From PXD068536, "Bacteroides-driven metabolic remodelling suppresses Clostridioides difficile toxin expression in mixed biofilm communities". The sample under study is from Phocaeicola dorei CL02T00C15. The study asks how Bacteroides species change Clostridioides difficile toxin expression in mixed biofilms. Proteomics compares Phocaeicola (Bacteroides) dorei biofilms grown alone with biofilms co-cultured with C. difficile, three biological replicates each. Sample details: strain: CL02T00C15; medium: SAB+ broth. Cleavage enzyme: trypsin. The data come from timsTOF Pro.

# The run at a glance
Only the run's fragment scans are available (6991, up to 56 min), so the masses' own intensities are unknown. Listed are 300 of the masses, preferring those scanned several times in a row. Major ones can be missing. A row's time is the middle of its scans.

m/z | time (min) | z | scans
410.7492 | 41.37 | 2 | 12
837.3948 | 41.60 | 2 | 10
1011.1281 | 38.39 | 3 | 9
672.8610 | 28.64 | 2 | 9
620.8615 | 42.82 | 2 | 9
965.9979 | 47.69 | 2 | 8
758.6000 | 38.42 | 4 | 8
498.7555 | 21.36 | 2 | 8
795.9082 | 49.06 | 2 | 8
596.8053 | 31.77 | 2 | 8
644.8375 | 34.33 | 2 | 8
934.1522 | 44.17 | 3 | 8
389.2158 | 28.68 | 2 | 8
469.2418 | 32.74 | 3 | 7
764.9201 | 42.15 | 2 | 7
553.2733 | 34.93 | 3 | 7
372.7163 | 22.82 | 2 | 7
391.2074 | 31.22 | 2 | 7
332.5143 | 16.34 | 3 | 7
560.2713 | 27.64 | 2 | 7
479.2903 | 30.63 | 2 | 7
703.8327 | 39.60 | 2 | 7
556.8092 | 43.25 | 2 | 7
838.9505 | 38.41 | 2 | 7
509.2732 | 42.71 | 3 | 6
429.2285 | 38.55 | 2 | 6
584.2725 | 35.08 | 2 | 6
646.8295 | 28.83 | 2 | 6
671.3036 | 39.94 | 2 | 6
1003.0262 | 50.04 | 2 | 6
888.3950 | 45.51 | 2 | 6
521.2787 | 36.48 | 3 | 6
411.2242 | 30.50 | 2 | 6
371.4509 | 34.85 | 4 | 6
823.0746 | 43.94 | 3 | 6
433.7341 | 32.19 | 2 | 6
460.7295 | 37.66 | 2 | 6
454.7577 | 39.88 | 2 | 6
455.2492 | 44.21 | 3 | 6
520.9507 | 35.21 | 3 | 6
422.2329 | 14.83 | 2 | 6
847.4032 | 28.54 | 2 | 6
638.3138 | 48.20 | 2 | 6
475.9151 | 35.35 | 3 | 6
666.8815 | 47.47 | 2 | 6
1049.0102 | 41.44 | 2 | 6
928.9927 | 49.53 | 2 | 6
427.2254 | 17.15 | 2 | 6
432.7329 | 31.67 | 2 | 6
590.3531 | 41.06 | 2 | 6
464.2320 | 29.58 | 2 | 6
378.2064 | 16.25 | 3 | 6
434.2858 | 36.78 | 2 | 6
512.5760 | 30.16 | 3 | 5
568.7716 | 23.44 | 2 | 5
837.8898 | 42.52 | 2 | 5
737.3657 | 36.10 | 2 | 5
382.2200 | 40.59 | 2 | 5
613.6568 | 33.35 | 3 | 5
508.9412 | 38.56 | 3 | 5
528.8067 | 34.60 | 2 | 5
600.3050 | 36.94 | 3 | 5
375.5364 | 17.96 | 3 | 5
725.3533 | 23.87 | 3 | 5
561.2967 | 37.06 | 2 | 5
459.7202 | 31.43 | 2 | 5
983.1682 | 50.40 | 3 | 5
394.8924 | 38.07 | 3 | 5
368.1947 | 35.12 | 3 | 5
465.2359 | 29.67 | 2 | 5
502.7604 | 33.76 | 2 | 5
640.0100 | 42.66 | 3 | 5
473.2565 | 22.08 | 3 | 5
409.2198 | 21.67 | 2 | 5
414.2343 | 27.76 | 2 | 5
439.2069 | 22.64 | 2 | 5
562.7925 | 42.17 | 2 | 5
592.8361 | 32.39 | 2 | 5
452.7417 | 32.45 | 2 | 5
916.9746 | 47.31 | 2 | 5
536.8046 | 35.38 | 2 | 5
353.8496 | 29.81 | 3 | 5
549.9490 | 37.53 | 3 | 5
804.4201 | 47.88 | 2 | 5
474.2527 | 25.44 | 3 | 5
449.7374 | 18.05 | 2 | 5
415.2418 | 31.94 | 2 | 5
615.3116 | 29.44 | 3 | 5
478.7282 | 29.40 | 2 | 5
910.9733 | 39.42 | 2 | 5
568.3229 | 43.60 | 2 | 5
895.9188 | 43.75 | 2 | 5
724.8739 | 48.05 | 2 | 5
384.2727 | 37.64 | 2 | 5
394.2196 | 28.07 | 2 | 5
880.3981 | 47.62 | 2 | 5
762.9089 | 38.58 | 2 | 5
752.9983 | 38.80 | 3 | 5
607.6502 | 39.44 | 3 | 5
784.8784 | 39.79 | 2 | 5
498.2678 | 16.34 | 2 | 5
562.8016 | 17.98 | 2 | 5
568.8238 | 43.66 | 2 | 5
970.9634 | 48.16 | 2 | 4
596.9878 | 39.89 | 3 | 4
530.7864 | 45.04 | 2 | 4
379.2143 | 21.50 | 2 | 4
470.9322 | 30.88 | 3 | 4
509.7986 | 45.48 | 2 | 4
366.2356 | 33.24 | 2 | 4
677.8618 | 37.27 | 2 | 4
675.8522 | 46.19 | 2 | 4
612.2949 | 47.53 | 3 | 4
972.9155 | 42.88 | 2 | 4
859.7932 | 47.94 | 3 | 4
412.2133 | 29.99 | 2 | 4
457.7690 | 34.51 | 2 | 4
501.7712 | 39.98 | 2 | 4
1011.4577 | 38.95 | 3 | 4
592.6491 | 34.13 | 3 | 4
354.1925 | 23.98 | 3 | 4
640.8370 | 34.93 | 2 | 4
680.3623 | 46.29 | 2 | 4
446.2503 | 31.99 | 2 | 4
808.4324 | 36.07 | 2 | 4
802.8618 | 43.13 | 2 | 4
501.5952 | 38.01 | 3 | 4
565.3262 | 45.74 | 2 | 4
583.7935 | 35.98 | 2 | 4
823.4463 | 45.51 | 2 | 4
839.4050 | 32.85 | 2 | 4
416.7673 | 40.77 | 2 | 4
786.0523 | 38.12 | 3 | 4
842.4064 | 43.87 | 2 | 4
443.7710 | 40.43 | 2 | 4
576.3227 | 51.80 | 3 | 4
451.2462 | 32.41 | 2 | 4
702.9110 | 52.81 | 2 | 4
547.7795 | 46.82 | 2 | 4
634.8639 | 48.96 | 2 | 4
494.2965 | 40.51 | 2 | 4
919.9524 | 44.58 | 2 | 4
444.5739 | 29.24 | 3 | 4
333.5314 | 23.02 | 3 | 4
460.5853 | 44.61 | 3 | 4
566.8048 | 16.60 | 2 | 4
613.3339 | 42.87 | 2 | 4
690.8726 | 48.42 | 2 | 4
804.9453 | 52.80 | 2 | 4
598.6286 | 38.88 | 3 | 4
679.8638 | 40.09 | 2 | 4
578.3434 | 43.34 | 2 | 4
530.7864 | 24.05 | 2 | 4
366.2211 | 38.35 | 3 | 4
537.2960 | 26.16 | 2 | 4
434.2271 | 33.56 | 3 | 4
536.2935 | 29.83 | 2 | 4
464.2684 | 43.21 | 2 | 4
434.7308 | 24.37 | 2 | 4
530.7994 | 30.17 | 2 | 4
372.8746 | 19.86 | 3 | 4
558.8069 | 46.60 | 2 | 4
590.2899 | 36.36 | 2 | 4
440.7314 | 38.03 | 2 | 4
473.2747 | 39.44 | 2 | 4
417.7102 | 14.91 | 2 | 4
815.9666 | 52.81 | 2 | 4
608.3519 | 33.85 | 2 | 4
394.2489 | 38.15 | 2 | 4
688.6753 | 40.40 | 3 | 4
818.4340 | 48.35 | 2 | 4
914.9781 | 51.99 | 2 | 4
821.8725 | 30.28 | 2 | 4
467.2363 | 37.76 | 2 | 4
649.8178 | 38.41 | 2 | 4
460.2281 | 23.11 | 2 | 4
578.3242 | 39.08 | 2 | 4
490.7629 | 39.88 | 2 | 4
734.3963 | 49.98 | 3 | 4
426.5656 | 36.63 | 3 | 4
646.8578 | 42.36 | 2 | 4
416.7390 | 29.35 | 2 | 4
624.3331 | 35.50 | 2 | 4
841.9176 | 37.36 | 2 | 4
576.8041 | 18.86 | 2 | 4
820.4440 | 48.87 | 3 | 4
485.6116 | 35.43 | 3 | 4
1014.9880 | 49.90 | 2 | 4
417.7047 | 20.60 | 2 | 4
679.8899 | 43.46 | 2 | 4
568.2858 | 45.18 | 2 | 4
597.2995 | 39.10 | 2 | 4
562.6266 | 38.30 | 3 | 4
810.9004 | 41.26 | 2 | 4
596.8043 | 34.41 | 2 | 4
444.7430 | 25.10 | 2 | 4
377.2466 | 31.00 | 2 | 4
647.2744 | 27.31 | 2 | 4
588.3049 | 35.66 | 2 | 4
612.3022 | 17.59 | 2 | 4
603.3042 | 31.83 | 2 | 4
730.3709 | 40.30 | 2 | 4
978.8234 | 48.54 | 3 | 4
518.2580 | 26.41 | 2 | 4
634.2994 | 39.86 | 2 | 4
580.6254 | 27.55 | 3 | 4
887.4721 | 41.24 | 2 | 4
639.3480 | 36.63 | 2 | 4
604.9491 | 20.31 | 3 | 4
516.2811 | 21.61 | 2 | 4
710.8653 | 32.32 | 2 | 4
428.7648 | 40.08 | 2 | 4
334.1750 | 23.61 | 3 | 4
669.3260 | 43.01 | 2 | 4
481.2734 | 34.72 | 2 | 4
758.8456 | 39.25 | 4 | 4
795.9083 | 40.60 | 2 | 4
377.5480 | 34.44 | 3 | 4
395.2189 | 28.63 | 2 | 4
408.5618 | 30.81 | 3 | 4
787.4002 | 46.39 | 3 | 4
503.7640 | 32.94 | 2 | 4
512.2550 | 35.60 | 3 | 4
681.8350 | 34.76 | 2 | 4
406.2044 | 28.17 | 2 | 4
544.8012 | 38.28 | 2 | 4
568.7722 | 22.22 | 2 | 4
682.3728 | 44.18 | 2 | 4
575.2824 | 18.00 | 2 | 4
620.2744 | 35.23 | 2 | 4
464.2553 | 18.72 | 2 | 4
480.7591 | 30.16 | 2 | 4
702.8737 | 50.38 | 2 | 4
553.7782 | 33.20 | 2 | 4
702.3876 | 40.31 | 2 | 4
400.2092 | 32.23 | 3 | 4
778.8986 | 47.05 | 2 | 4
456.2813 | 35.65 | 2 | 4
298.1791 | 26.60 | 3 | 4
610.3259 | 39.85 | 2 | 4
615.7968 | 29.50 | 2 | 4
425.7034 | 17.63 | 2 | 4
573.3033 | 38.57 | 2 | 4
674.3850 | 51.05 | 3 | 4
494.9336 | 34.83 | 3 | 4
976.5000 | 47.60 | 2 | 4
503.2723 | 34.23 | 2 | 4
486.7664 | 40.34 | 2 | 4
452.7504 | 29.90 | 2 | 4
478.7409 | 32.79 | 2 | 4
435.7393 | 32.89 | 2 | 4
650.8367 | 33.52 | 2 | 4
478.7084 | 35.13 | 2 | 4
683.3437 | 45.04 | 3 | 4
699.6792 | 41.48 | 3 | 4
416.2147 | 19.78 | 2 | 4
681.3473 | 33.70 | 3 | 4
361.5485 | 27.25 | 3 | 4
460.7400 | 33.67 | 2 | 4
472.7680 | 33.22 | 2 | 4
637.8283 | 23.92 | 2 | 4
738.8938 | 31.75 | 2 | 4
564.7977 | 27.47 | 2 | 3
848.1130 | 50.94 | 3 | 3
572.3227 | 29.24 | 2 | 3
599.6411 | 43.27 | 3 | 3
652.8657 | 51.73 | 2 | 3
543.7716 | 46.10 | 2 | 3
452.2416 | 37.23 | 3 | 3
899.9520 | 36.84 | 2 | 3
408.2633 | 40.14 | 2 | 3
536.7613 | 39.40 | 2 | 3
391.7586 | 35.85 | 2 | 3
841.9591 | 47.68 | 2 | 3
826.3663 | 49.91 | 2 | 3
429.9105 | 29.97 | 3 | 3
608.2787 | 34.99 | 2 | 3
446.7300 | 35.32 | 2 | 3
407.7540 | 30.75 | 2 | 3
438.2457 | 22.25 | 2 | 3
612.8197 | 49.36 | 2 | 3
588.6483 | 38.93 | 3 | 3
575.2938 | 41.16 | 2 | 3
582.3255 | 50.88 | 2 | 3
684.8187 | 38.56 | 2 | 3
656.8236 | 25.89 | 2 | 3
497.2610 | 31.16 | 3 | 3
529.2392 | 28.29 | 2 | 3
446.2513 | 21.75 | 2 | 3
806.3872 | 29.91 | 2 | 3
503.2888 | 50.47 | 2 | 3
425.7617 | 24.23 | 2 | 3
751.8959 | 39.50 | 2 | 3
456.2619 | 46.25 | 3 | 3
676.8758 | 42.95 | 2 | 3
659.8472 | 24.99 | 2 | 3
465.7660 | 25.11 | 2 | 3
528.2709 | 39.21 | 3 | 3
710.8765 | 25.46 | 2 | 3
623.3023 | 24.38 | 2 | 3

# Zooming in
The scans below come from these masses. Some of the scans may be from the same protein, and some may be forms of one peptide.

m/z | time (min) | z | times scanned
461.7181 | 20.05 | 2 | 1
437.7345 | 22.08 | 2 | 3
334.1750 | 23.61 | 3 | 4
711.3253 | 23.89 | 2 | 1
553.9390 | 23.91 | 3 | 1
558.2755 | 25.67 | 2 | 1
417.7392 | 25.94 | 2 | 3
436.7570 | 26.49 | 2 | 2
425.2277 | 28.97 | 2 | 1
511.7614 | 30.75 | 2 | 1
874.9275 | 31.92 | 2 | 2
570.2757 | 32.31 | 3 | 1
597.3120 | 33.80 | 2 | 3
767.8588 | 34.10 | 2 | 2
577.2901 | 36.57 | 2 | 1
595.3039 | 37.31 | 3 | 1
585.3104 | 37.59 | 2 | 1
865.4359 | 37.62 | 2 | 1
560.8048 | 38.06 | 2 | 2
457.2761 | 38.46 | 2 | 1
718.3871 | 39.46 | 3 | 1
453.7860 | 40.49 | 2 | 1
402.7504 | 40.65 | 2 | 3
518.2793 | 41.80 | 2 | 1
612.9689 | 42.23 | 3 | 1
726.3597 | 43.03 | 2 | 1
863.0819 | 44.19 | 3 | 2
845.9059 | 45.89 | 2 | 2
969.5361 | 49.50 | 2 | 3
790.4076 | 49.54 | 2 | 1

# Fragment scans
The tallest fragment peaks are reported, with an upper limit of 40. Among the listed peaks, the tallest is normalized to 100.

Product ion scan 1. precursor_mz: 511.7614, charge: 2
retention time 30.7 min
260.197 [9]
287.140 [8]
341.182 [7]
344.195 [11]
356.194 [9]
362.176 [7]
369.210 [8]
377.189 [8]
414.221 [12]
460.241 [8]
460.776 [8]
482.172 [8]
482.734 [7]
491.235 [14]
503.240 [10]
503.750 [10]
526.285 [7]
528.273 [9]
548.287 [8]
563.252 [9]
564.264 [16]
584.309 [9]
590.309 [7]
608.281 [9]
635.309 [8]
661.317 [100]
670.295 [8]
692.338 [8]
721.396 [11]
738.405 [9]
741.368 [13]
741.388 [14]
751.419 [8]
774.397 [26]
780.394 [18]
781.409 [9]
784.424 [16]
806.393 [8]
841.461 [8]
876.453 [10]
Marked peaks: 564.264 = y5 | 661.317 = y6 +P | 774.397 = y7 +I | 344.195 = b3-H2O | 503.240 = precursor-NH3²⁺
Best hit: FTIPENSSK (probable, 90%)
Protein: Outer membrane protein beta-barrel domain-containing protein (E1J06_17455, A0AAX2R7I1)

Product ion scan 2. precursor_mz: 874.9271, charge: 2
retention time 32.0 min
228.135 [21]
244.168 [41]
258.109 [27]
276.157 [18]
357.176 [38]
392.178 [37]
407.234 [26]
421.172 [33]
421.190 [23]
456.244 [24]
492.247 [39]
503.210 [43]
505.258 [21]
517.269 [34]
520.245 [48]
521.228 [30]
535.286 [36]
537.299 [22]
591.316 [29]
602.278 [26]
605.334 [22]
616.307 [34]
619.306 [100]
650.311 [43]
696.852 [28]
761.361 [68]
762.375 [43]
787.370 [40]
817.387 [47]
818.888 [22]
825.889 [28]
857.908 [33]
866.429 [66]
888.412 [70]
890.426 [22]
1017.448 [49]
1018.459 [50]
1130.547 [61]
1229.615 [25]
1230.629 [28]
Marked peaks: 244.168 = y2 +PK | 407.234 = y3 +Y | 535.286 = y4 +Q | 650.311 = y5 +D | 787.370 = y6 +H | 888.412 = y7 +T | 1017.448 = y8 +E | 1130.547 = y9 +I | 1229.615 = y10 +V | 696.852 = y11²⁺ +Y | 761.361 = y12²⁺ +E | 228.135 = b2 +VQ | 357.176 = b3 +E | 520.245 = b4 +Y | 619.306 = b5 +V | 503.210 = b4-NH3 | 602.278 = b5-NH3 | 492.247 = a4 | 591.316 = a5 | 258.109 = int. QE | 392.178 = int. EYV | 421.172 = int. QEY | 1018.459 = y8+i | 1230.629 = y10+i
Best hit: VQEYVIETHDQYPK (confident, 99%)
Protein: DUF3127 domain-containing protein (CE91St7_32880, A0A076ISE6)

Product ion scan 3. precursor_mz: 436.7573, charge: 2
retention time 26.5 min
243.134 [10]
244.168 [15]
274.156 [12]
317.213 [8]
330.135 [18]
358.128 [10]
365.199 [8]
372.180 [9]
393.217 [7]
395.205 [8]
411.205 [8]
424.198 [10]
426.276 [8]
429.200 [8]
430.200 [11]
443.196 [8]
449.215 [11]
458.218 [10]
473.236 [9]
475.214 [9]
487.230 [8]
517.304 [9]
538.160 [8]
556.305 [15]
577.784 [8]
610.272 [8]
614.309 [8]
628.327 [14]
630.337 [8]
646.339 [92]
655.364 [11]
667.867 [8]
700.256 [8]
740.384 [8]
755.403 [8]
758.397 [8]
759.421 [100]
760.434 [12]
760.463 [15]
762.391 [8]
Marked peaks: 317.213 = y3 +VAK | 517.304 = y5 +EA | 646.339 = y6 +E | 759.421 = y7 +L | 556.305 = b5 | 655.364 = b6 +V | 628.327 = y6-H2O | 243.134 = int. LE | 429.200 = int. EEAV
Best hit: ILEEAVAK (confident, 98%)
Protein: Asparagine--tRNA ligase (asnS, A0A076J0M0)

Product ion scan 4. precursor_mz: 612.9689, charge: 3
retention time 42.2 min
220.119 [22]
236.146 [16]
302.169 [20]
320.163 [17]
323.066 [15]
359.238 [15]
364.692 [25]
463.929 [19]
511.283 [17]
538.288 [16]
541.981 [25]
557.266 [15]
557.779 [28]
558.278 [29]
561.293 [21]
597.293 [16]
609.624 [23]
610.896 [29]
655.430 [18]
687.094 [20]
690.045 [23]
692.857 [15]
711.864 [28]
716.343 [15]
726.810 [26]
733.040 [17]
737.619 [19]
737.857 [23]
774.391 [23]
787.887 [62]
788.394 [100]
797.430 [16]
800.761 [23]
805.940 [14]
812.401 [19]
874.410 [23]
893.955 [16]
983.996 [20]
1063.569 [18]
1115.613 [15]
Marked peaks: 557.779 = y10²⁺ | 787.887 = y14²⁺ | 737.857 = b13²⁺ | 558.278 = y10²⁺+i | 788.394 = y14²⁺+i
Best hit: YVTDIMPVAHAEFSEK (possible, 60%)
Protein: 3-phosphoglycerate dehydrogenase (FSA04_09250, A0A5C6L833), if the peptide is right

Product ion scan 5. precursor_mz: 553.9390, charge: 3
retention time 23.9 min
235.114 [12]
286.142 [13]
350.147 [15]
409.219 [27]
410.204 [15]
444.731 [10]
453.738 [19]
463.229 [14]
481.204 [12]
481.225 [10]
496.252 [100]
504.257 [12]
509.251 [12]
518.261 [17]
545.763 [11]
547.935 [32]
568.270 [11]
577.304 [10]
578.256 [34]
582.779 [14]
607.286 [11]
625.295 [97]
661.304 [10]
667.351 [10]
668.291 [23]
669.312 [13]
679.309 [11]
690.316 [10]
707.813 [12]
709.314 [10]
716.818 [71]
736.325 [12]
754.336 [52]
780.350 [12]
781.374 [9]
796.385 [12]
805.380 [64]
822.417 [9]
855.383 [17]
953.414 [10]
Marked peaks: 409.219 = y3 +YAR | 496.252 = y4 +S | 625.295 = y5 +E | 754.336 = y6 +E | 855.383 = y7 +T | 668.291 = y11²⁺ | 716.818 = y12²⁺ +P | 577.304 = b5 | 453.738 = b8²⁺ +LDT | 518.261 = b9²⁺ +E | 582.779 = b10²⁺ +E | 607.286 = y5-H2O | 736.325 = y6-H2O | 707.813 = y12-H2O²⁺ | 444.731 = b8-H2O²⁺ | 509.251 = b9-H2O²⁺ | 547.935 = precursor-H2O³⁺ | 350.147 = int. PHD | 463.229 = int. PHDL | 481.204 = int. HDLD | 578.256 = int. PHDLD
Best hit: VKPHDLDTEESYAR (confident, 99%)
Protein: DUF4980 domain-containing protein (DWW04_18740, A0A412YWY6)

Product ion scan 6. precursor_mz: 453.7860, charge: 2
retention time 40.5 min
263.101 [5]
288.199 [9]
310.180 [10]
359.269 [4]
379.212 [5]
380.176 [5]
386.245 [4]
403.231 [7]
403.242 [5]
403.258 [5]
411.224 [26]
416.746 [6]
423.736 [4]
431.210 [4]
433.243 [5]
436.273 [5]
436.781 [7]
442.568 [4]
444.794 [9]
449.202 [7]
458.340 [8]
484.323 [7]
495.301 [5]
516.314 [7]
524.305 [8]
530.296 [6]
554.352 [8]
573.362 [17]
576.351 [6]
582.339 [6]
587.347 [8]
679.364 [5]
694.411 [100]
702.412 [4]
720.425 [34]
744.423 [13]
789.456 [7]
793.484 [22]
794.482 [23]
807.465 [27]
Marked peaks: 310.180 = y2 +YK | 411.224 = y3 +T | 524.305 = y4 +I | 694.411 = y6 +GL | 793.484 = y7 +V | 794.482 = y7+i
Best hit: LVGLITYK (confident, 99%)
Protein: Inosine-5'-monophosphate dehydrogenase (guaB, A0A076IWM3)

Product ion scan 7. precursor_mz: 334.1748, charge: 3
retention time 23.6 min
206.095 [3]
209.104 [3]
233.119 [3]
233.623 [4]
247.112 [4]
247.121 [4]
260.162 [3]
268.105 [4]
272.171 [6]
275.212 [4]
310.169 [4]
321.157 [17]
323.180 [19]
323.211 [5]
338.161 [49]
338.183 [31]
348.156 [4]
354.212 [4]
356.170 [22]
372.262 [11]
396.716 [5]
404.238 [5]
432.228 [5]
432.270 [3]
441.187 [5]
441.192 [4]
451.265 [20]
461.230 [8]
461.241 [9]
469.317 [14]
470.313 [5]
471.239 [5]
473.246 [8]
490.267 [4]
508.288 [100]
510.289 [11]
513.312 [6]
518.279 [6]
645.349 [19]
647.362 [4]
Marked peaks: 338.183 = y2 +YR | 451.265 = y3 +L | 508.288 = y4 +G | 645.349 = y5 +H | 323.180 = y5²⁺ | 396.716 = y6²⁺ +F | 432.228 = y7²⁺ +A | 209.104 = b2 +HA | 356.170 = b3 +F | 247.121 = b4²⁺ +H | 321.157 = y2-NH3 | 338.161 = b3-H2O | 471.239 = int. HGLY
Best hit: HAFHGLYR (confident, 99%)
Protein: Large ribosomal subunit protein uL6 (rplF, A0A5C6KL72)

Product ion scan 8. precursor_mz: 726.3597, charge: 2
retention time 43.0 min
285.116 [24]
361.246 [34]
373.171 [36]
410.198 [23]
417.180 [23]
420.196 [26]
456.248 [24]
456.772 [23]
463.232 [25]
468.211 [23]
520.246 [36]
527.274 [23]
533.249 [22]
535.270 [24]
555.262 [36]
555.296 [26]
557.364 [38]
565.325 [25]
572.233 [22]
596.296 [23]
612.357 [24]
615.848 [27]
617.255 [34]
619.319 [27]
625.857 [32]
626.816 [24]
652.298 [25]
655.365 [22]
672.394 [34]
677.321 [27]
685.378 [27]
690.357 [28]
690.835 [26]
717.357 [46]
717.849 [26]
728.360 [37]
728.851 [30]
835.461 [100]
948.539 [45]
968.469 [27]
Marked peaks: 361.246 = y3 +TIK | 557.364 = y5 +PV | 672.394 = y6 +D | 835.461 = y7 +Y | 948.539 = y8 +I | 690.835 = y12²⁺ | 617.255 = b6 | 655.365 = y6-NH3 | 717.357 = precursor-H2O²⁺ | 717.849 = precursor-NH3²⁺ | 417.180 = int. N[Deamidated]GMI
Best hit: AEN[Deamidated]GMIYDPVTIK (probable, 90%)
Protein: Inosine-5'-monophosphate dehydrogenase (guaB, A0A076IWM3)

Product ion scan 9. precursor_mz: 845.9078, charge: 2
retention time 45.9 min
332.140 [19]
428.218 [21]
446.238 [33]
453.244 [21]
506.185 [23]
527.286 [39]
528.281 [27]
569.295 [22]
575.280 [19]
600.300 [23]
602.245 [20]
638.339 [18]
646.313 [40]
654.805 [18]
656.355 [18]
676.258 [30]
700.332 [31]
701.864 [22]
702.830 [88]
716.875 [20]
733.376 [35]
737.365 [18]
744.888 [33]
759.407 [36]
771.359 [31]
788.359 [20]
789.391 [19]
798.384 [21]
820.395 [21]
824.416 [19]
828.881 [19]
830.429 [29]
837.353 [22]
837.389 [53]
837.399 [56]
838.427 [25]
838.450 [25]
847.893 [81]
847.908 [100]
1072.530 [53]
Marked peaks: 446.238 = y4 | 575.280 = y5 +E | 646.313 = y6 +A | 759.407 = y7 +L | 830.429 = y8 +A | 1072.530 = y10 +NQ | 506.185 = b4 | 428.218 = y4-H2O | 602.245 = b5-NH3 | 837.389 = precursor-NH3²⁺
Best hit: NFDELNQALAEGVDR (confident, 99%)
Protein: Probable nicotinate-nucleotide pyrophosphorylase [carboxylating] (nadC, A0A5C6L4J6)

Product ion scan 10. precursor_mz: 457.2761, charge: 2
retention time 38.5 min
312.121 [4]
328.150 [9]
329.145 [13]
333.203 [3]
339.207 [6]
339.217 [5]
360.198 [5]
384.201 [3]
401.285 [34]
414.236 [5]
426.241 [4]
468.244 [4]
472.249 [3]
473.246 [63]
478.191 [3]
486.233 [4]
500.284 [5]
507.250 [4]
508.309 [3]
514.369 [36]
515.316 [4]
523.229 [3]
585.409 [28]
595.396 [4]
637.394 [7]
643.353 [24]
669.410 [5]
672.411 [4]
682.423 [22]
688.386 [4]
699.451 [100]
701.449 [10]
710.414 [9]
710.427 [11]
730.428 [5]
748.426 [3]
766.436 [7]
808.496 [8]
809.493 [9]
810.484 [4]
Marked peaks: 401.285 = y3 +IIR | 514.369 = y4 +I | 585.409 = y5 +A | 699.451 = y6 +N | 329.145 = b3 +DVN | 682.423 = y6-NH3 | 312.121 = b3-NH3
Best hit: DVNAIIIR (confident, 99%)
Protein: 3-phosphoglycerate dehydrogenase (FSA04_09250, A0A5C6L833)

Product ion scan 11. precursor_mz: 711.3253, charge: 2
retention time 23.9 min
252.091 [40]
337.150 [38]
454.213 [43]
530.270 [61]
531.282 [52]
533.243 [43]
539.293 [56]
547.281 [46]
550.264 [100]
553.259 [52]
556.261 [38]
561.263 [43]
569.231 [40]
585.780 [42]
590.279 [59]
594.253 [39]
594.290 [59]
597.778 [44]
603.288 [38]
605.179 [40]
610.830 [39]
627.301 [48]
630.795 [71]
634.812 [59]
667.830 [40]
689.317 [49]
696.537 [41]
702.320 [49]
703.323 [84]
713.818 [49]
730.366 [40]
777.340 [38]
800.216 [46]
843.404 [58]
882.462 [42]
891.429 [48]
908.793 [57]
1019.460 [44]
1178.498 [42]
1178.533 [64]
Marked peaks: 777.340 = y6 | 1019.460 = y8 +EL | 627.301 = b6-H2O | 702.320 = precursor-H2O²⁺
Best hit: ETTAELDETEQR (possible, 60%)
Protein: DUF4249 domain-containing protein (CE91St7_10160, A0AA37KHF0), if the peptide is right

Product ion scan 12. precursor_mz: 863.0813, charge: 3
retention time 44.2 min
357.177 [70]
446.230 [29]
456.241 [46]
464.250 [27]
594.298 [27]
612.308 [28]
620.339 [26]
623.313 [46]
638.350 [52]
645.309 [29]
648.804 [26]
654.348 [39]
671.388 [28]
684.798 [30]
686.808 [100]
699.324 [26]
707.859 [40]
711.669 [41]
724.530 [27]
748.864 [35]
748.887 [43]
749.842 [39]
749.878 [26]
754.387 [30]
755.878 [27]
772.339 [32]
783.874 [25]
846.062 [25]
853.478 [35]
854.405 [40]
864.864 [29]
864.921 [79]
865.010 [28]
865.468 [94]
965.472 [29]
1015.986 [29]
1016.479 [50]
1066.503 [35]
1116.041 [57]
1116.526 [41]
Marked peaks: 654.348 = y5 | 1015.986 = y18²⁺ | 1066.503 = y19²⁺ +T | 1116.041 = y20²⁺ +V | 357.177 = b3 +ENI | 456.241 = b4 +V | 754.387 = b7-H2O | 1016.479 = y18²⁺+i
Best hit: ENIVTTNQSTDMEAASQILQEHK (possible, 60%)
Protein: Inosine-5'-monophosphate dehydrogenase (guaB, A0A076IWM3), if the peptide is right

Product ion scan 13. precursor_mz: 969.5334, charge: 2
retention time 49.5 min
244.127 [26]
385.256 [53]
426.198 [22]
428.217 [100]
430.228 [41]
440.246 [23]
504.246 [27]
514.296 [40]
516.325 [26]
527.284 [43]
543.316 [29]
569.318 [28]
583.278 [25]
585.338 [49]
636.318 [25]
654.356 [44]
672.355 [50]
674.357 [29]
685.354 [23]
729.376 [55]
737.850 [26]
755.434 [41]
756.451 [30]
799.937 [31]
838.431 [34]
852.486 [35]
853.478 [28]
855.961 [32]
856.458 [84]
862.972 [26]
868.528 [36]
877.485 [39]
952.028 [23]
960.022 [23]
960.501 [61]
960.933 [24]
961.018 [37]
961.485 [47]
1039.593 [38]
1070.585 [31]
Marked peaks: 385.256 = y3 +PLR | 514.296 = y4 +E | 585.338 = y5 +A | 755.434 = y7 +GL | 868.528 = y8 +I | 1039.593 = y10 +GN | 877.485 = y18²⁺ | 430.228 = b5 | 543.316 = b6 +L | 672.355 = b7 +E | 729.376 = b8 +G | 654.356 = b7-H2O | 961.018 = precursor-NH3²⁺
Best hit: IAGSTLEGGLGNIGLAEPLR (confident, 99%)
Protein: DUF4249 domain-containing protein (CE91St7_10160, A0AA37KHF0)

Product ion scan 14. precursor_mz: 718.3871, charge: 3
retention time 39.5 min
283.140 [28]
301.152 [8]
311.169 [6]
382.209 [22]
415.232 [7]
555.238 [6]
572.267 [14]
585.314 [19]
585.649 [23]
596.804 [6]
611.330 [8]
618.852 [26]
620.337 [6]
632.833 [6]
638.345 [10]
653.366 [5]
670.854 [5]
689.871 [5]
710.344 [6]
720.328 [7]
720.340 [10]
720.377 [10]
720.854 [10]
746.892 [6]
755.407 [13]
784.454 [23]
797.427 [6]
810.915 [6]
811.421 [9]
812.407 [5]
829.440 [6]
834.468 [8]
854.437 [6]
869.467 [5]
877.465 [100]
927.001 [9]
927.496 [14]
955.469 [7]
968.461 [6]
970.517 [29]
Marked peaks: 797.427 = y7 | 755.407 = y14²⁺ | 877.465 = y16²⁺ +PF | 927.001 = y17²⁺ +V | 970.517 = y18²⁺ +S | 301.152 = b3 +NVS | 746.892 = y14-NH3²⁺ | 283.140 = b3-H2O | 382.209 = b4-H2O | 415.232 = int. PFGI | 927.496 = y17²⁺+i
Best hit: NVSVPFGITTPDKPHISSTR (probable, 90%)
Protein: Linear amide C-N hydrolase (GKD17_15255, A0A858XQA4)

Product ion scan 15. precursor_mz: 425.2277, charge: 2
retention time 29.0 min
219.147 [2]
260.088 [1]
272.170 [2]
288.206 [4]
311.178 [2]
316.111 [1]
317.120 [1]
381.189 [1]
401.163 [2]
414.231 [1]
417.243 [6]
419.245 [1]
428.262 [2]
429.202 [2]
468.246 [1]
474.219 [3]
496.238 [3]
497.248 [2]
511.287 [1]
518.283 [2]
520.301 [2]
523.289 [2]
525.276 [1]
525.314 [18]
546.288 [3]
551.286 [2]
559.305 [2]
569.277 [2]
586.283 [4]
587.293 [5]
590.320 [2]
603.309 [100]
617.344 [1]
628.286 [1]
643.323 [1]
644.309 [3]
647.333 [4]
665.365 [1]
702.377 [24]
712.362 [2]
Marked peaks: 288.206 = y2 +IR | 417.243 = y3 +E | 546.288 = y4 +E | 603.309 = y5 +G | 702.377 = y6 +V | 586.283 = y5-NH3 | 219.147 = a2 | 316.111 = int. GEE
Best hit: FVGEEIR (confident, 99%)
Protein: Large ribosomal subunit protein uL6 (rplF, A0A5C6KL72)

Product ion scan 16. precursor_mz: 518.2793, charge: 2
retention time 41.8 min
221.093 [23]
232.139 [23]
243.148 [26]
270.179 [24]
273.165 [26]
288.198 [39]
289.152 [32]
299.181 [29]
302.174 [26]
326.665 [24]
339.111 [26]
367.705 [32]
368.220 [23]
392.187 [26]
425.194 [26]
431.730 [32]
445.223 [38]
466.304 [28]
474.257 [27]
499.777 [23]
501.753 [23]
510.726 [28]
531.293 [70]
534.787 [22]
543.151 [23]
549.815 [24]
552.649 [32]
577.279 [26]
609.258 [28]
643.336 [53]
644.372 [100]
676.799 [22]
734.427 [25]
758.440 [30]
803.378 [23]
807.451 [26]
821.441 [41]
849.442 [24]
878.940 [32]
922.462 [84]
Marked peaks: 288.198 = y2 +LR | 531.293 = y4 +NE | 644.372 = y5 +L | 807.451 = y6 +Y | 922.462 = y7 +D | 392.187 = b3 +LDY
Best hit: LDYLNELR (confident, 99%)
Protein: HAD family phosphatase (F2Z07_14385, A0A6L3J1Q8)

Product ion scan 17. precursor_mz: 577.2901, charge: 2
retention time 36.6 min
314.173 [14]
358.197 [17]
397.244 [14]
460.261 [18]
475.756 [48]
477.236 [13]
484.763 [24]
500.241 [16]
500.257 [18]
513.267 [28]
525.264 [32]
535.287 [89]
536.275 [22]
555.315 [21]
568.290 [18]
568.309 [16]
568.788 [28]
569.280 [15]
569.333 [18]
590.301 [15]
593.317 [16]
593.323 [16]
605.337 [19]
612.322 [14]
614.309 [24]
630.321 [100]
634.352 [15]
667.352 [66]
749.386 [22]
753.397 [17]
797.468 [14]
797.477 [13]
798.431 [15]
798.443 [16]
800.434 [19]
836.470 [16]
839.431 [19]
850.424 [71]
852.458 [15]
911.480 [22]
Marked peaks: 535.287 = y4 | 634.352 = y5 +V | 749.386 = y6 +D | 850.424 = y7 +T | 568.290 = precursor-H2O²⁺ | 568.788 = precursor-NH3²⁺
Best hit: GFVTDVPQYK (probable, 90%)
Protein: HAD family phosphatase (F2Z07_14385, A0A6L3J1Q8)

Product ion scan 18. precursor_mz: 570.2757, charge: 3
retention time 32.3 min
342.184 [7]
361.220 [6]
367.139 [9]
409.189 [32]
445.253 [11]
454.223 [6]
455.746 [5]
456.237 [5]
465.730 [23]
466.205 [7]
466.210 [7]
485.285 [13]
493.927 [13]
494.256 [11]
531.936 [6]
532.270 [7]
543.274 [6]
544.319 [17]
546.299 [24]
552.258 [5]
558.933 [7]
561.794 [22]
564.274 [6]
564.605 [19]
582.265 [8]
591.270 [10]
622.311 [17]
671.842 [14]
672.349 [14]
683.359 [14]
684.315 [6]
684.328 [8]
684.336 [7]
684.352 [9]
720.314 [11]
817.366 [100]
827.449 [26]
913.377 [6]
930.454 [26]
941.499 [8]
Marked peaks: 361.220 = y3 +VSR | 546.299 = y5 +NA | 683.359 = y6 +H | 342.184 = y6²⁺ | 455.746 = y9²⁺ +GGI | 622.311 = y12²⁺ +DFA | 671.842 = y13²⁺ +V | 531.936 = y15³⁺ +NH | 367.139 = b3 +DNH | 466.205 = b4 +V | 913.377 = b9 | 582.265 = b11²⁺ +IH | 564.274 = precursor-H2O³⁺ | 564.605 = precursor-NH3³⁺ | 532.270 = y15³⁺+i | 672.349 = y13²⁺+i
Best hit: DNHVDFAGGIHNAVSR (probable, 90%)
Protein: Probable nicotinate-nucleotide pyrophosphorylase [carboxylating] (nadC, A0A5C6L4J6)

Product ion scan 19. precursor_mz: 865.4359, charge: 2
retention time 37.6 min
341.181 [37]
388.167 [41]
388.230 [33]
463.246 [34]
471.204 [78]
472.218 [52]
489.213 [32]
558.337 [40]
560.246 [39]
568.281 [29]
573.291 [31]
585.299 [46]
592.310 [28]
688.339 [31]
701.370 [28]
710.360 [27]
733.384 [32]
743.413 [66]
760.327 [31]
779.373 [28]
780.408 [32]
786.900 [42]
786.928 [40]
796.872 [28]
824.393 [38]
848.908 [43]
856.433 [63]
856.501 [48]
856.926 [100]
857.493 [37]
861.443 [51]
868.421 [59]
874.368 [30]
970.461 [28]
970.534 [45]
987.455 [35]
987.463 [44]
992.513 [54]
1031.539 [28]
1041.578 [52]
Marked peaks: 388.230 = y4 | 558.337 = y6 +GI | 743.413 = y8 +NA | 856.501 = y9 +I | 970.534 = y10 +N | 1041.578 = y11 +A | 388.167 = b4 | 489.213 = b5 +T | 560.246 = b6 +A | 760.327 = b8 +EA | 874.368 = b9 +N | 987.455 = b10 +I | 471.204 = b5-H2O | 856.433 = precursor-H2O²⁺ | 856.926 = precursor-NH3²⁺
Best hit: MGAQTAEANINAGIAAAR (confident, 99%)
Protein: 3-phosphoglycerate dehydrogenase (FSA04_09250, A0A5C6L833)

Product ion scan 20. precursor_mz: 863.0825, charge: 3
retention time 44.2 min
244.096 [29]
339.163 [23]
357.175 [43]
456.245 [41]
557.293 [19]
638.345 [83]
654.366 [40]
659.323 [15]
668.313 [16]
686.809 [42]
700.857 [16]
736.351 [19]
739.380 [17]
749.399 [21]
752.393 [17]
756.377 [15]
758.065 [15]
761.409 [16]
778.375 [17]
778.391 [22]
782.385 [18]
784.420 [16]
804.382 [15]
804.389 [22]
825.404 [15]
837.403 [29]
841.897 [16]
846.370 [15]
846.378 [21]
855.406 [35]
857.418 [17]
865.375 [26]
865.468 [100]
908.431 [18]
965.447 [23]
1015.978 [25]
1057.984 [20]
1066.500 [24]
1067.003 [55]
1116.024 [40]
Marked peaks: 654.366 = y5 | 908.431 = y16²⁺ | 965.447 = y17²⁺ +N | 1015.978 = y18²⁺ +T | 1066.500 = y19²⁺ +T | 1116.024 = y20²⁺ +V | 244.096 = b2 +EN | 357.175 = b3 +I | 456.245 = b4 +V | 557.293 = b5 +T | 1057.984 = y19-NH3²⁺ | 339.163 = b3-H2O | 857.418 = precursor-NH3³⁺ | 1067.003 = y19²⁺+i
Best hit: ENIVTTNQSTDMEAASQILQEHK (probable, 90%)
Protein: Inosine-5'-monophosphate dehydrogenase (guaB, A0A076IWM3)

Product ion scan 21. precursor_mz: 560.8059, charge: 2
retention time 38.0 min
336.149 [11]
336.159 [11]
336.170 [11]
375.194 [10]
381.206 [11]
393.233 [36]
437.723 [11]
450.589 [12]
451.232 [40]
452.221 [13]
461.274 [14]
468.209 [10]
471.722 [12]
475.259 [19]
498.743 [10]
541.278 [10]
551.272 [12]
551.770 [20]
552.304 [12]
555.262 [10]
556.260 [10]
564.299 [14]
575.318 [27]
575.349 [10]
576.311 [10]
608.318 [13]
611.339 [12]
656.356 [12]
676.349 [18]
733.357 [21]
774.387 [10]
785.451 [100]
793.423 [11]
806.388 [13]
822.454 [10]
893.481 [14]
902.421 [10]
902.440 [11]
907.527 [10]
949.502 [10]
Marked peaks: 575.318 = y5 | 785.451 = y7 +PI | 393.233 = y7²⁺ | 336.159 = b3 +TAY | 611.339 = int. PIELGT
Best hit: TAYPIELGTR (possible, 60%)
Protein: Phenylalanine--tRNA ligase alpha subunit (pheS, A0A5C6KHK5), if the peptide is right

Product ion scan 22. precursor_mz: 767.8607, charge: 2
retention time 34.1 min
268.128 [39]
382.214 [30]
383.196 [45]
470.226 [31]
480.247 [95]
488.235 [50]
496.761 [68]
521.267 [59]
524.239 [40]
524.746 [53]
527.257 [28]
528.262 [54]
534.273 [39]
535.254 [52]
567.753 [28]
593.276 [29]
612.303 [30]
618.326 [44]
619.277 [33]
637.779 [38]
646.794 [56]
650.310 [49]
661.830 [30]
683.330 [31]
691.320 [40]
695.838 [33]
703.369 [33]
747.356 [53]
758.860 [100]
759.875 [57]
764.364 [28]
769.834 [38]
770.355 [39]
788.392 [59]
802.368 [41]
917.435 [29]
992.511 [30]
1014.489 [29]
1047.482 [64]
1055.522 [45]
Marked peaks: 534.273 = y4 | 764.364 = y6 +TE | 1047.482 = y9 +PAD | 524.239 = y9²⁺ | 567.753 = y10²⁺ +S | 646.794 = y12²⁺ +TG | 488.235 = b5 | 637.779 = y12-H2O²⁺ | 383.196 = b4-H2O | 470.226 = b5-H2O | 758.860 = precursor-H2O²⁺
Best hit: LETGSPADTEMDIR (probable, 90%)
Protein: DUF4980 domain-containing protein (DWW04_18740, A0A412YWY6)

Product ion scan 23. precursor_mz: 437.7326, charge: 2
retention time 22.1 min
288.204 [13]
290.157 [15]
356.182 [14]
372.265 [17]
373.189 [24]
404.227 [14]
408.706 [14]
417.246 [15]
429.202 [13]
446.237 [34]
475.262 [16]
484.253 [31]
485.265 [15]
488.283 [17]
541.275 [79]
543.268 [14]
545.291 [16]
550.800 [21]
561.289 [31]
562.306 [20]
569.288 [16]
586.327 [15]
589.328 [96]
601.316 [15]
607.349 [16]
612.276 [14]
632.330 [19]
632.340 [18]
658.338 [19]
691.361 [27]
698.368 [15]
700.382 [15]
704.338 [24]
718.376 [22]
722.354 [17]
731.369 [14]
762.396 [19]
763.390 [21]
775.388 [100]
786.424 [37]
Marked peaks: 288.204 = y2 +IR | 417.246 = y3 +E | 488.283 = y4 +A | 589.328 = y5 +T | 718.376 = y6 +E | 775.388 = y7 +G
Best hit: VGETAEIR (confident, 99%)
Protein: DUF3872 domain-containing protein (F2Z07_05515, A0A6L3IVY0)

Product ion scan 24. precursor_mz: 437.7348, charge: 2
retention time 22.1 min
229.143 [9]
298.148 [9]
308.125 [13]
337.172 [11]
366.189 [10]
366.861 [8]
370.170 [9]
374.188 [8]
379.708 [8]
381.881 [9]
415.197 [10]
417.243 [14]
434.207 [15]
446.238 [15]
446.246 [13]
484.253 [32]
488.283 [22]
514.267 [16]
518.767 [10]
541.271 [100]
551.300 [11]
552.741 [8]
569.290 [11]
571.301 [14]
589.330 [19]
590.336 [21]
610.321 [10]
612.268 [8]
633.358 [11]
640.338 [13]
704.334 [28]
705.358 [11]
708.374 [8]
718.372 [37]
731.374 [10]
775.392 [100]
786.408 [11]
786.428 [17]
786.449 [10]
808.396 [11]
Same precursor as scan 23 and at about the same time. Shared peaks include scan 23's y3, y4, y5, y6 and y7.
Marked peaks: 417.243 = y3 +EIR | 488.283 = y4 +A | 589.330 = y5 +T | 718.372 = y6 +E | 775.392 = y7 +G
Best hit: VGETAEIR (confident, 99%)
Protein: DUF3872 domain-containing protein (F2Z07_05515, A0A6L3IVY0)

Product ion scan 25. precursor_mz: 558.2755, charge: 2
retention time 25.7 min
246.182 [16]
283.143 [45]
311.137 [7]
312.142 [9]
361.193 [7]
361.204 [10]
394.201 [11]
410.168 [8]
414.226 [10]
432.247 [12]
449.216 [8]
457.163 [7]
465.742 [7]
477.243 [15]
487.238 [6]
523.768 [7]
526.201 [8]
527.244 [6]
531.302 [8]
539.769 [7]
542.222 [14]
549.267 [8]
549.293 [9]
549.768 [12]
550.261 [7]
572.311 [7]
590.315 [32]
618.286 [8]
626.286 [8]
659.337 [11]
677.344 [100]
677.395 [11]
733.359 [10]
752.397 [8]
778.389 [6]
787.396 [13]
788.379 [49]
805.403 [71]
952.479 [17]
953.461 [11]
Marked peaks: 246.182 = y2 +VK | 361.204 = y3 +D | 432.247 = y4 +A | 590.315 = y6 +GT | 677.344 = y7 +S | 805.403 = y8 +Q | 952.479 = y9 +F | 311.137 = b2 +YF | 572.311 = y6-H2O | 659.337 = y7-H2O | 787.396 = y8-H2O | 788.379 = y8-NH3 | 394.201 = y8-H2O²⁺ | 283.143 = a2 | 549.267 = precursor-H2O²⁺ | 549.768 = precursor-NH3²⁺
Best hit: YFQSGTADVK (confident, 99%)
Protein: Inosine-5'-monophosphate dehydrogenase (guaB, A0A076IWM3)

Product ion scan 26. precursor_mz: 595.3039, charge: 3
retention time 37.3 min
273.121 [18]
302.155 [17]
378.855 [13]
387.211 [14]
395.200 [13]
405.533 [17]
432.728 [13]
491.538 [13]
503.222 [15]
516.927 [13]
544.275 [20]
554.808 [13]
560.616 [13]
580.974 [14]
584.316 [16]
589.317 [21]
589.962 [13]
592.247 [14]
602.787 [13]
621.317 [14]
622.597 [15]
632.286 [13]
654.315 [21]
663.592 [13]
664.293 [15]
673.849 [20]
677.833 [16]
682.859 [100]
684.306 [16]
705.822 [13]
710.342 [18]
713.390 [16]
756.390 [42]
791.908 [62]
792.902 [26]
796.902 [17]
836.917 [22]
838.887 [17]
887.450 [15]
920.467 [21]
Marked peaks: 710.342 = y6 | 920.467 = y8 +PL | 682.859 = y13²⁺ | 756.390 = y14²⁺ +F | 791.908 = y15²⁺ +A | 273.121 = b3 +SNA | 673.849 = y13-H2O²⁺ | 503.222 = b5-H2O
Best hit: SNAFTSAGKPLDAYVDK (probable, 90%)
Protein: HAD family phosphatase (F2Z07_14385, A0A6L3J1Q8)

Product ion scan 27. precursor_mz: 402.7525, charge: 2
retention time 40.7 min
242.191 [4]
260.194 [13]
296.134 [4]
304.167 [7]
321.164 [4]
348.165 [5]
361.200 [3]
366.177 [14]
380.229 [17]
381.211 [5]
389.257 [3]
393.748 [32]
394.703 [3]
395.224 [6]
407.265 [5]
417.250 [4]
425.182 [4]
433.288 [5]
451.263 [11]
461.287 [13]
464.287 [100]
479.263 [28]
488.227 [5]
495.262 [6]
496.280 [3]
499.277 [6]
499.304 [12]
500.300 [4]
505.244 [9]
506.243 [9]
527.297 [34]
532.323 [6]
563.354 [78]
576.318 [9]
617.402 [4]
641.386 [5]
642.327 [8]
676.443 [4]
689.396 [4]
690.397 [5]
Marked peaks: 260.194 = y2 +LK | 407.265 = y3 +F | 464.287 = y4 +G | 563.354 = y5 +V | 676.443 = y6 +I | 389.257 = y3-H2O | 380.229 = b4-H2O | 381.211 = b4-NH3 | 527.297 = b5-H2O | 393.748 = precursor-H2O²⁺ | 304.167 = int. VGF | 417.250 = int. IVGF
Best hit: QIVGFLK (confident, 99%)
Protein: 3-phosphoglycerate dehydrogenase (FSA04_09250, A0A5C6L833)

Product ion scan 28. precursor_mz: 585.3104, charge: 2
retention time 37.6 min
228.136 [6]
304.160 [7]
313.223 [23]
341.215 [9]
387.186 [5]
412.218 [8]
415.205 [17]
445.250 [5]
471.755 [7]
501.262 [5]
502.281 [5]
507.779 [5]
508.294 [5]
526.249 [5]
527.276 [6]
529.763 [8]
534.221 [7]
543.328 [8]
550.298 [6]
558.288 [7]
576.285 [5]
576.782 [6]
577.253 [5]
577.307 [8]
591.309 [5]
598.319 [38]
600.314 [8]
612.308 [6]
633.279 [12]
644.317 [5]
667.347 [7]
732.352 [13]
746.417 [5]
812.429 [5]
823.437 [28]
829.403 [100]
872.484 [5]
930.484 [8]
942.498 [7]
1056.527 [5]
Marked peaks: 304.160 = y2 +ER | 534.221 = y4 +DD | 633.279 = y5 +V | 732.352 = y6 +V | 829.403 = y7 +P | 415.205 = y7²⁺ | 942.498 = y8 +I | 471.755 = y8²⁺ | 1056.527 = y10 +GG | 228.136 = b3 +IGG | 341.215 = b4 +I | 313.223 = a4 | 526.249 = int. PVVDD
Best hit: IGGIPVVDDER (confident, 99%)
Protein: Inosine-5'-monophosphate dehydrogenase (guaB, A0A076IWM3)

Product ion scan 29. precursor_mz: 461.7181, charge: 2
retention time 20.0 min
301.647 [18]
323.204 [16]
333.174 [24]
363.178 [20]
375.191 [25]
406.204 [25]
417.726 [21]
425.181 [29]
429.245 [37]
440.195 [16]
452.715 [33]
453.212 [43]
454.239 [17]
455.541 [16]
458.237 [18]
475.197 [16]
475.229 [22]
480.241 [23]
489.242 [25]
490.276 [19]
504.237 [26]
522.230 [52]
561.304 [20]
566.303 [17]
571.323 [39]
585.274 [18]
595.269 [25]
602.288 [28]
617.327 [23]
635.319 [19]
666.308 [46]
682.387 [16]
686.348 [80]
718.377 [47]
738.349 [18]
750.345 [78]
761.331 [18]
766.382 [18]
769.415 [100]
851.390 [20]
Marked peaks: 333.174 = y3 +GEK | 480.241 = y4 +F | 595.269 = y5 +D | 666.308 = y6 +A | 425.181 = b4-H2O | 452.715 = precursor-H2O²⁺ | 453.212 = precursor-NH3²⁺
Best hit: QQADFGEK (probable, 90%)
Protein: Beta-galactosidase (CE91St7_05120, A0AA37KCF1)
Further peaks fit a co-eluting peptide: ATDIM[Oxidation]EAR (2+, m/z 461.72): 522.230 = y4 | 635.319 = y5 | 750.345 = y6 | 851.390 = y7

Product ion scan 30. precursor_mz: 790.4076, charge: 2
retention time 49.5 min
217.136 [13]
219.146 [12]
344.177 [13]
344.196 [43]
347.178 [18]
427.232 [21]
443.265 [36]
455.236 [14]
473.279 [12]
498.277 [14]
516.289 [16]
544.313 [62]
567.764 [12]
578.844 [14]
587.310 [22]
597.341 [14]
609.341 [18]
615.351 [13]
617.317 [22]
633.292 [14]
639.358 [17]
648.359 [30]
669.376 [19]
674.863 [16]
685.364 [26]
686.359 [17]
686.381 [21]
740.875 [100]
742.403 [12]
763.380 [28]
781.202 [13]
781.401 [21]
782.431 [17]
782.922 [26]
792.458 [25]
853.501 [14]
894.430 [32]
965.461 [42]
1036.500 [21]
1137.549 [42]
Marked peaks: 648.359 = y6 | 763.380 = y7 +D | 894.430 = y8 +M | 965.461 = y9 +A | 1036.500 = y10 +A | 1137.549 = y11 +T | 740.875 = y14²⁺ +PFV | 344.196 = b3 +VPF | 443.265 = b4 +V | 544.313 = b5 +T | 615.351 = b6 +A | 686.381 = b7 +A | 597.341 = b6-H2O | 781.401 = precursor-H2O²⁺
Best hit: VPFVTAAMDTVTEAK (confident, 99%)
Protein: Inosine-5'-monophosphate dehydrogenase (guaB, A0A076IWM3)

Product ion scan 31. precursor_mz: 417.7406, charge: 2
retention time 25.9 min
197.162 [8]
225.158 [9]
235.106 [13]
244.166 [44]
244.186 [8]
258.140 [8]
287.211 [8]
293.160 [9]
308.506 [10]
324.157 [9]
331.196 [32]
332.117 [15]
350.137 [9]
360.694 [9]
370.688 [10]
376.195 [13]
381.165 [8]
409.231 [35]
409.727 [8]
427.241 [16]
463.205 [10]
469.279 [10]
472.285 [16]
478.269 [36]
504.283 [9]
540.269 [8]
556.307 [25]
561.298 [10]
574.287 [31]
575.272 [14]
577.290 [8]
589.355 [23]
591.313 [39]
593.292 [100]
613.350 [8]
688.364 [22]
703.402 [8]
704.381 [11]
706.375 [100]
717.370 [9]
Marked peaks: 244.166 = y2 +PK | 331.196 = y3 +S | 478.269 = y4 +F | 593.292 = y5 +D | 706.375 = y6 +I | 504.283 = b4 | 591.313 = b5 +S | 688.364 = b6 +P | 575.272 = y5-H2O | 225.158 = b2-NH3 | 574.287 = b5-NH3 | 409.231 = precursor-NH3²⁺ | 235.106 = int. FS | 350.137 = int. DFS
Best hit: KIDFSPK (confident, 99%)
Protein: Linear amide C-N hydrolase (GKD17_15255, A0A858XQA4)

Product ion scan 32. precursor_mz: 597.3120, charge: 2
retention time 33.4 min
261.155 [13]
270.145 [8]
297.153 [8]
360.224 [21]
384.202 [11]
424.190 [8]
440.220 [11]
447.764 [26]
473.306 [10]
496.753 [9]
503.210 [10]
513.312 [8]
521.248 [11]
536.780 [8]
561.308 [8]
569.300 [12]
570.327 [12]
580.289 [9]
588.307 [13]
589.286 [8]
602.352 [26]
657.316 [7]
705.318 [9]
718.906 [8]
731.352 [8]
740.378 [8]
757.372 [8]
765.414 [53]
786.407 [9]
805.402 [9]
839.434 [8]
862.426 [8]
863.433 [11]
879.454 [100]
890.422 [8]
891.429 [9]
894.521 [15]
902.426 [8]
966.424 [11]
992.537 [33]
Marked peaks: 261.155 = y2 +NK | 360.224 = y3 +V | 473.306 = y4 +L | 602.352 = y5 +E | 765.414 = y6 +Y | 879.454 = y7 +N | 992.537 = y8 +I | 862.426 = y7-NH3 | 297.153 = b3-H2O | 588.307 = precursor-H2O²⁺
Best hit: NSINYELVNK (confident, 99%)
Protein: 3-phosphoglycerate dehydrogenase (FSA04_09250, A0A5C6L833)

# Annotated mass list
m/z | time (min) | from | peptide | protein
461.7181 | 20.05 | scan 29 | QQADFGEK | Beta-galactosidase (A0AA37KCF1)
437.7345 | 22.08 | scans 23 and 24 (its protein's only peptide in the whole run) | VGETAEIR | DUF3872 domain-containing protein (A0A6L3IVY0) (rests on one peptide)
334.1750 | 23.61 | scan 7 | HAFHGLYR | rplF
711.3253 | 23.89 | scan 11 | ETTAELDETEQR (uncertain) | DUF4249 domain-containing protein (A0AA37KHF0), if the peptide is right
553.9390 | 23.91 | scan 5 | VKPHDLDTEESYAR | DUF4980 domain-containing protein (A0A412YWY6)
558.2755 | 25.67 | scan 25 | YFQSGTADVK | guaB
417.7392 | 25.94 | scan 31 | KIDFSPK | Linear amide C-N hydrolase (A0A858XQA4)
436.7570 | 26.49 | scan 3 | ILEEAVAK | asnS
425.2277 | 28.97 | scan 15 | FVGEEIR | rplF
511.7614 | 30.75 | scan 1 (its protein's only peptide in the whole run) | FTIPENSSK | Outer membrane protein beta-barrel domain-containing protein (A0AAX2R7I1) (rests on one peptide)
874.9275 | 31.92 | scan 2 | VQEYVIETHDQYPK | DUF3127 domain-containing protein (A0A076ISE6)
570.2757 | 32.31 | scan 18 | DNHVDFAGGIHNAVSR | nadC
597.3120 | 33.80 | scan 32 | NSINYELVNK | 3-phosphoglycerate dehydrogenase (A0A5C6L833)
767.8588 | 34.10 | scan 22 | LETGSPADTEMDIR | DUF4980 domain-containing protein (A0A412YWY6)
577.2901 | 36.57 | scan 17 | GFVTDVPQYK | HAD family phosphatase (A0A6L3J1Q8)
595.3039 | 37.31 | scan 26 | SNAFTSAGKPLDAYVDK | HAD family phosphatase (A0A6L3J1Q8)
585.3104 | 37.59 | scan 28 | IGGIPVVDDER | guaB
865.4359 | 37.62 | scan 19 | MGAQTAEANINAGIAAAR | 3-phosphoglycerate dehydrogenase (A0A5C6L833)
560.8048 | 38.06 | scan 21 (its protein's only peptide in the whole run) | TAYPIELGTR (uncertain) | pheS, if the peptide is right (rests on one peptide)
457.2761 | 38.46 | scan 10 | DVNAIIIR | 3-phosphoglycerate dehydrogenase (A0A5C6L833)
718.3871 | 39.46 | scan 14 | NVSVPFGITTPDKPHISSTR | Linear amide C-N hydrolase (A0A858XQA4)
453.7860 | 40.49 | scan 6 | LVGLITYK | guaB
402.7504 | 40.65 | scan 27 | QIVGFLK | 3-phosphoglycerate dehydrogenase (A0A5C6L833)
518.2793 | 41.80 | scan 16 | LDYLNELR | HAD family phosphatase (A0A6L3J1Q8)
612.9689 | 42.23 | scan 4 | YVTDIMPVAHAEFSEK (uncertain) | 3-phosphoglycerate dehydrogenase (A0A5C6L833), if the peptide is right
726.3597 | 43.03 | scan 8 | AEN[Deamidated]GMIYDPVTIK | guaB
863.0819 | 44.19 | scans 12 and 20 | ENIVTTNQSTDMEAASQILQEHK | guaB
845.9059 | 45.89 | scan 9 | NFDELNQALAEGVDR | nadC
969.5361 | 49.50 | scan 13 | IAGSTLEGGLGNIGLAEPLR | DUF4249 domain-containing protein (A0AA37KHF0)
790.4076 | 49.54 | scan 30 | VPFVTAAMDTVTEAK | guaB

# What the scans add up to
- Scans 5 and 22: 2 peptides of DUF4980 domain-containing protein (DWW04_18740, A0A412YWY6). These scans cover residues 64-77 and 532-545 of its 627 residues.
- Scans 6, 8, 20, 25, 28 and 30: 6 peptides of Inosine-5'-monophosphate dehydrogenase (guaB, A0A076IWM3). These scans cover residues 46-60, 93-105, 122-132, 160-182, 195-202 and 405-414 of its 491 residues. Scan 12 may belong here too.
- Scans 7 and 15: 2 peptides of Large ribosomal subunit protein uL6 (rplF, A0A5C6KL72). These scans cover residues 67-74 and 173-179 of its 189 residues.
- Scans 9 and 18: 2 peptides of Probable nicotinate-nucleotide pyrophosphorylase [carboxylating] (nadC, A0A5C6L4J6). These scans cover residues 169-184 and 204-218 of its 283 residues.
- Scans 10, 19, 27 and 32: 4 peptides of 3-phosphoglycerate dehydrogenase (FSA04_09250, A0A5C6L833). These scans cover residues 48-55, 203-212 and 272-296 of its 306 residues. Scan 4 may belong here too.
- Scans 14 and 31: 2 peptides of Linear amide C-N hydrolase (GKD17_15255, A0A858XQA4). These scans cover residues 261-280 and 309-315 of its 352 residues.
- Scans 16, 17 and 26: 3 peptides of HAD family phosphatase (F2Z07_14385, A0A6L3J1Q8). These scans cover residues 84-101 and 122-138 of its 206 residues.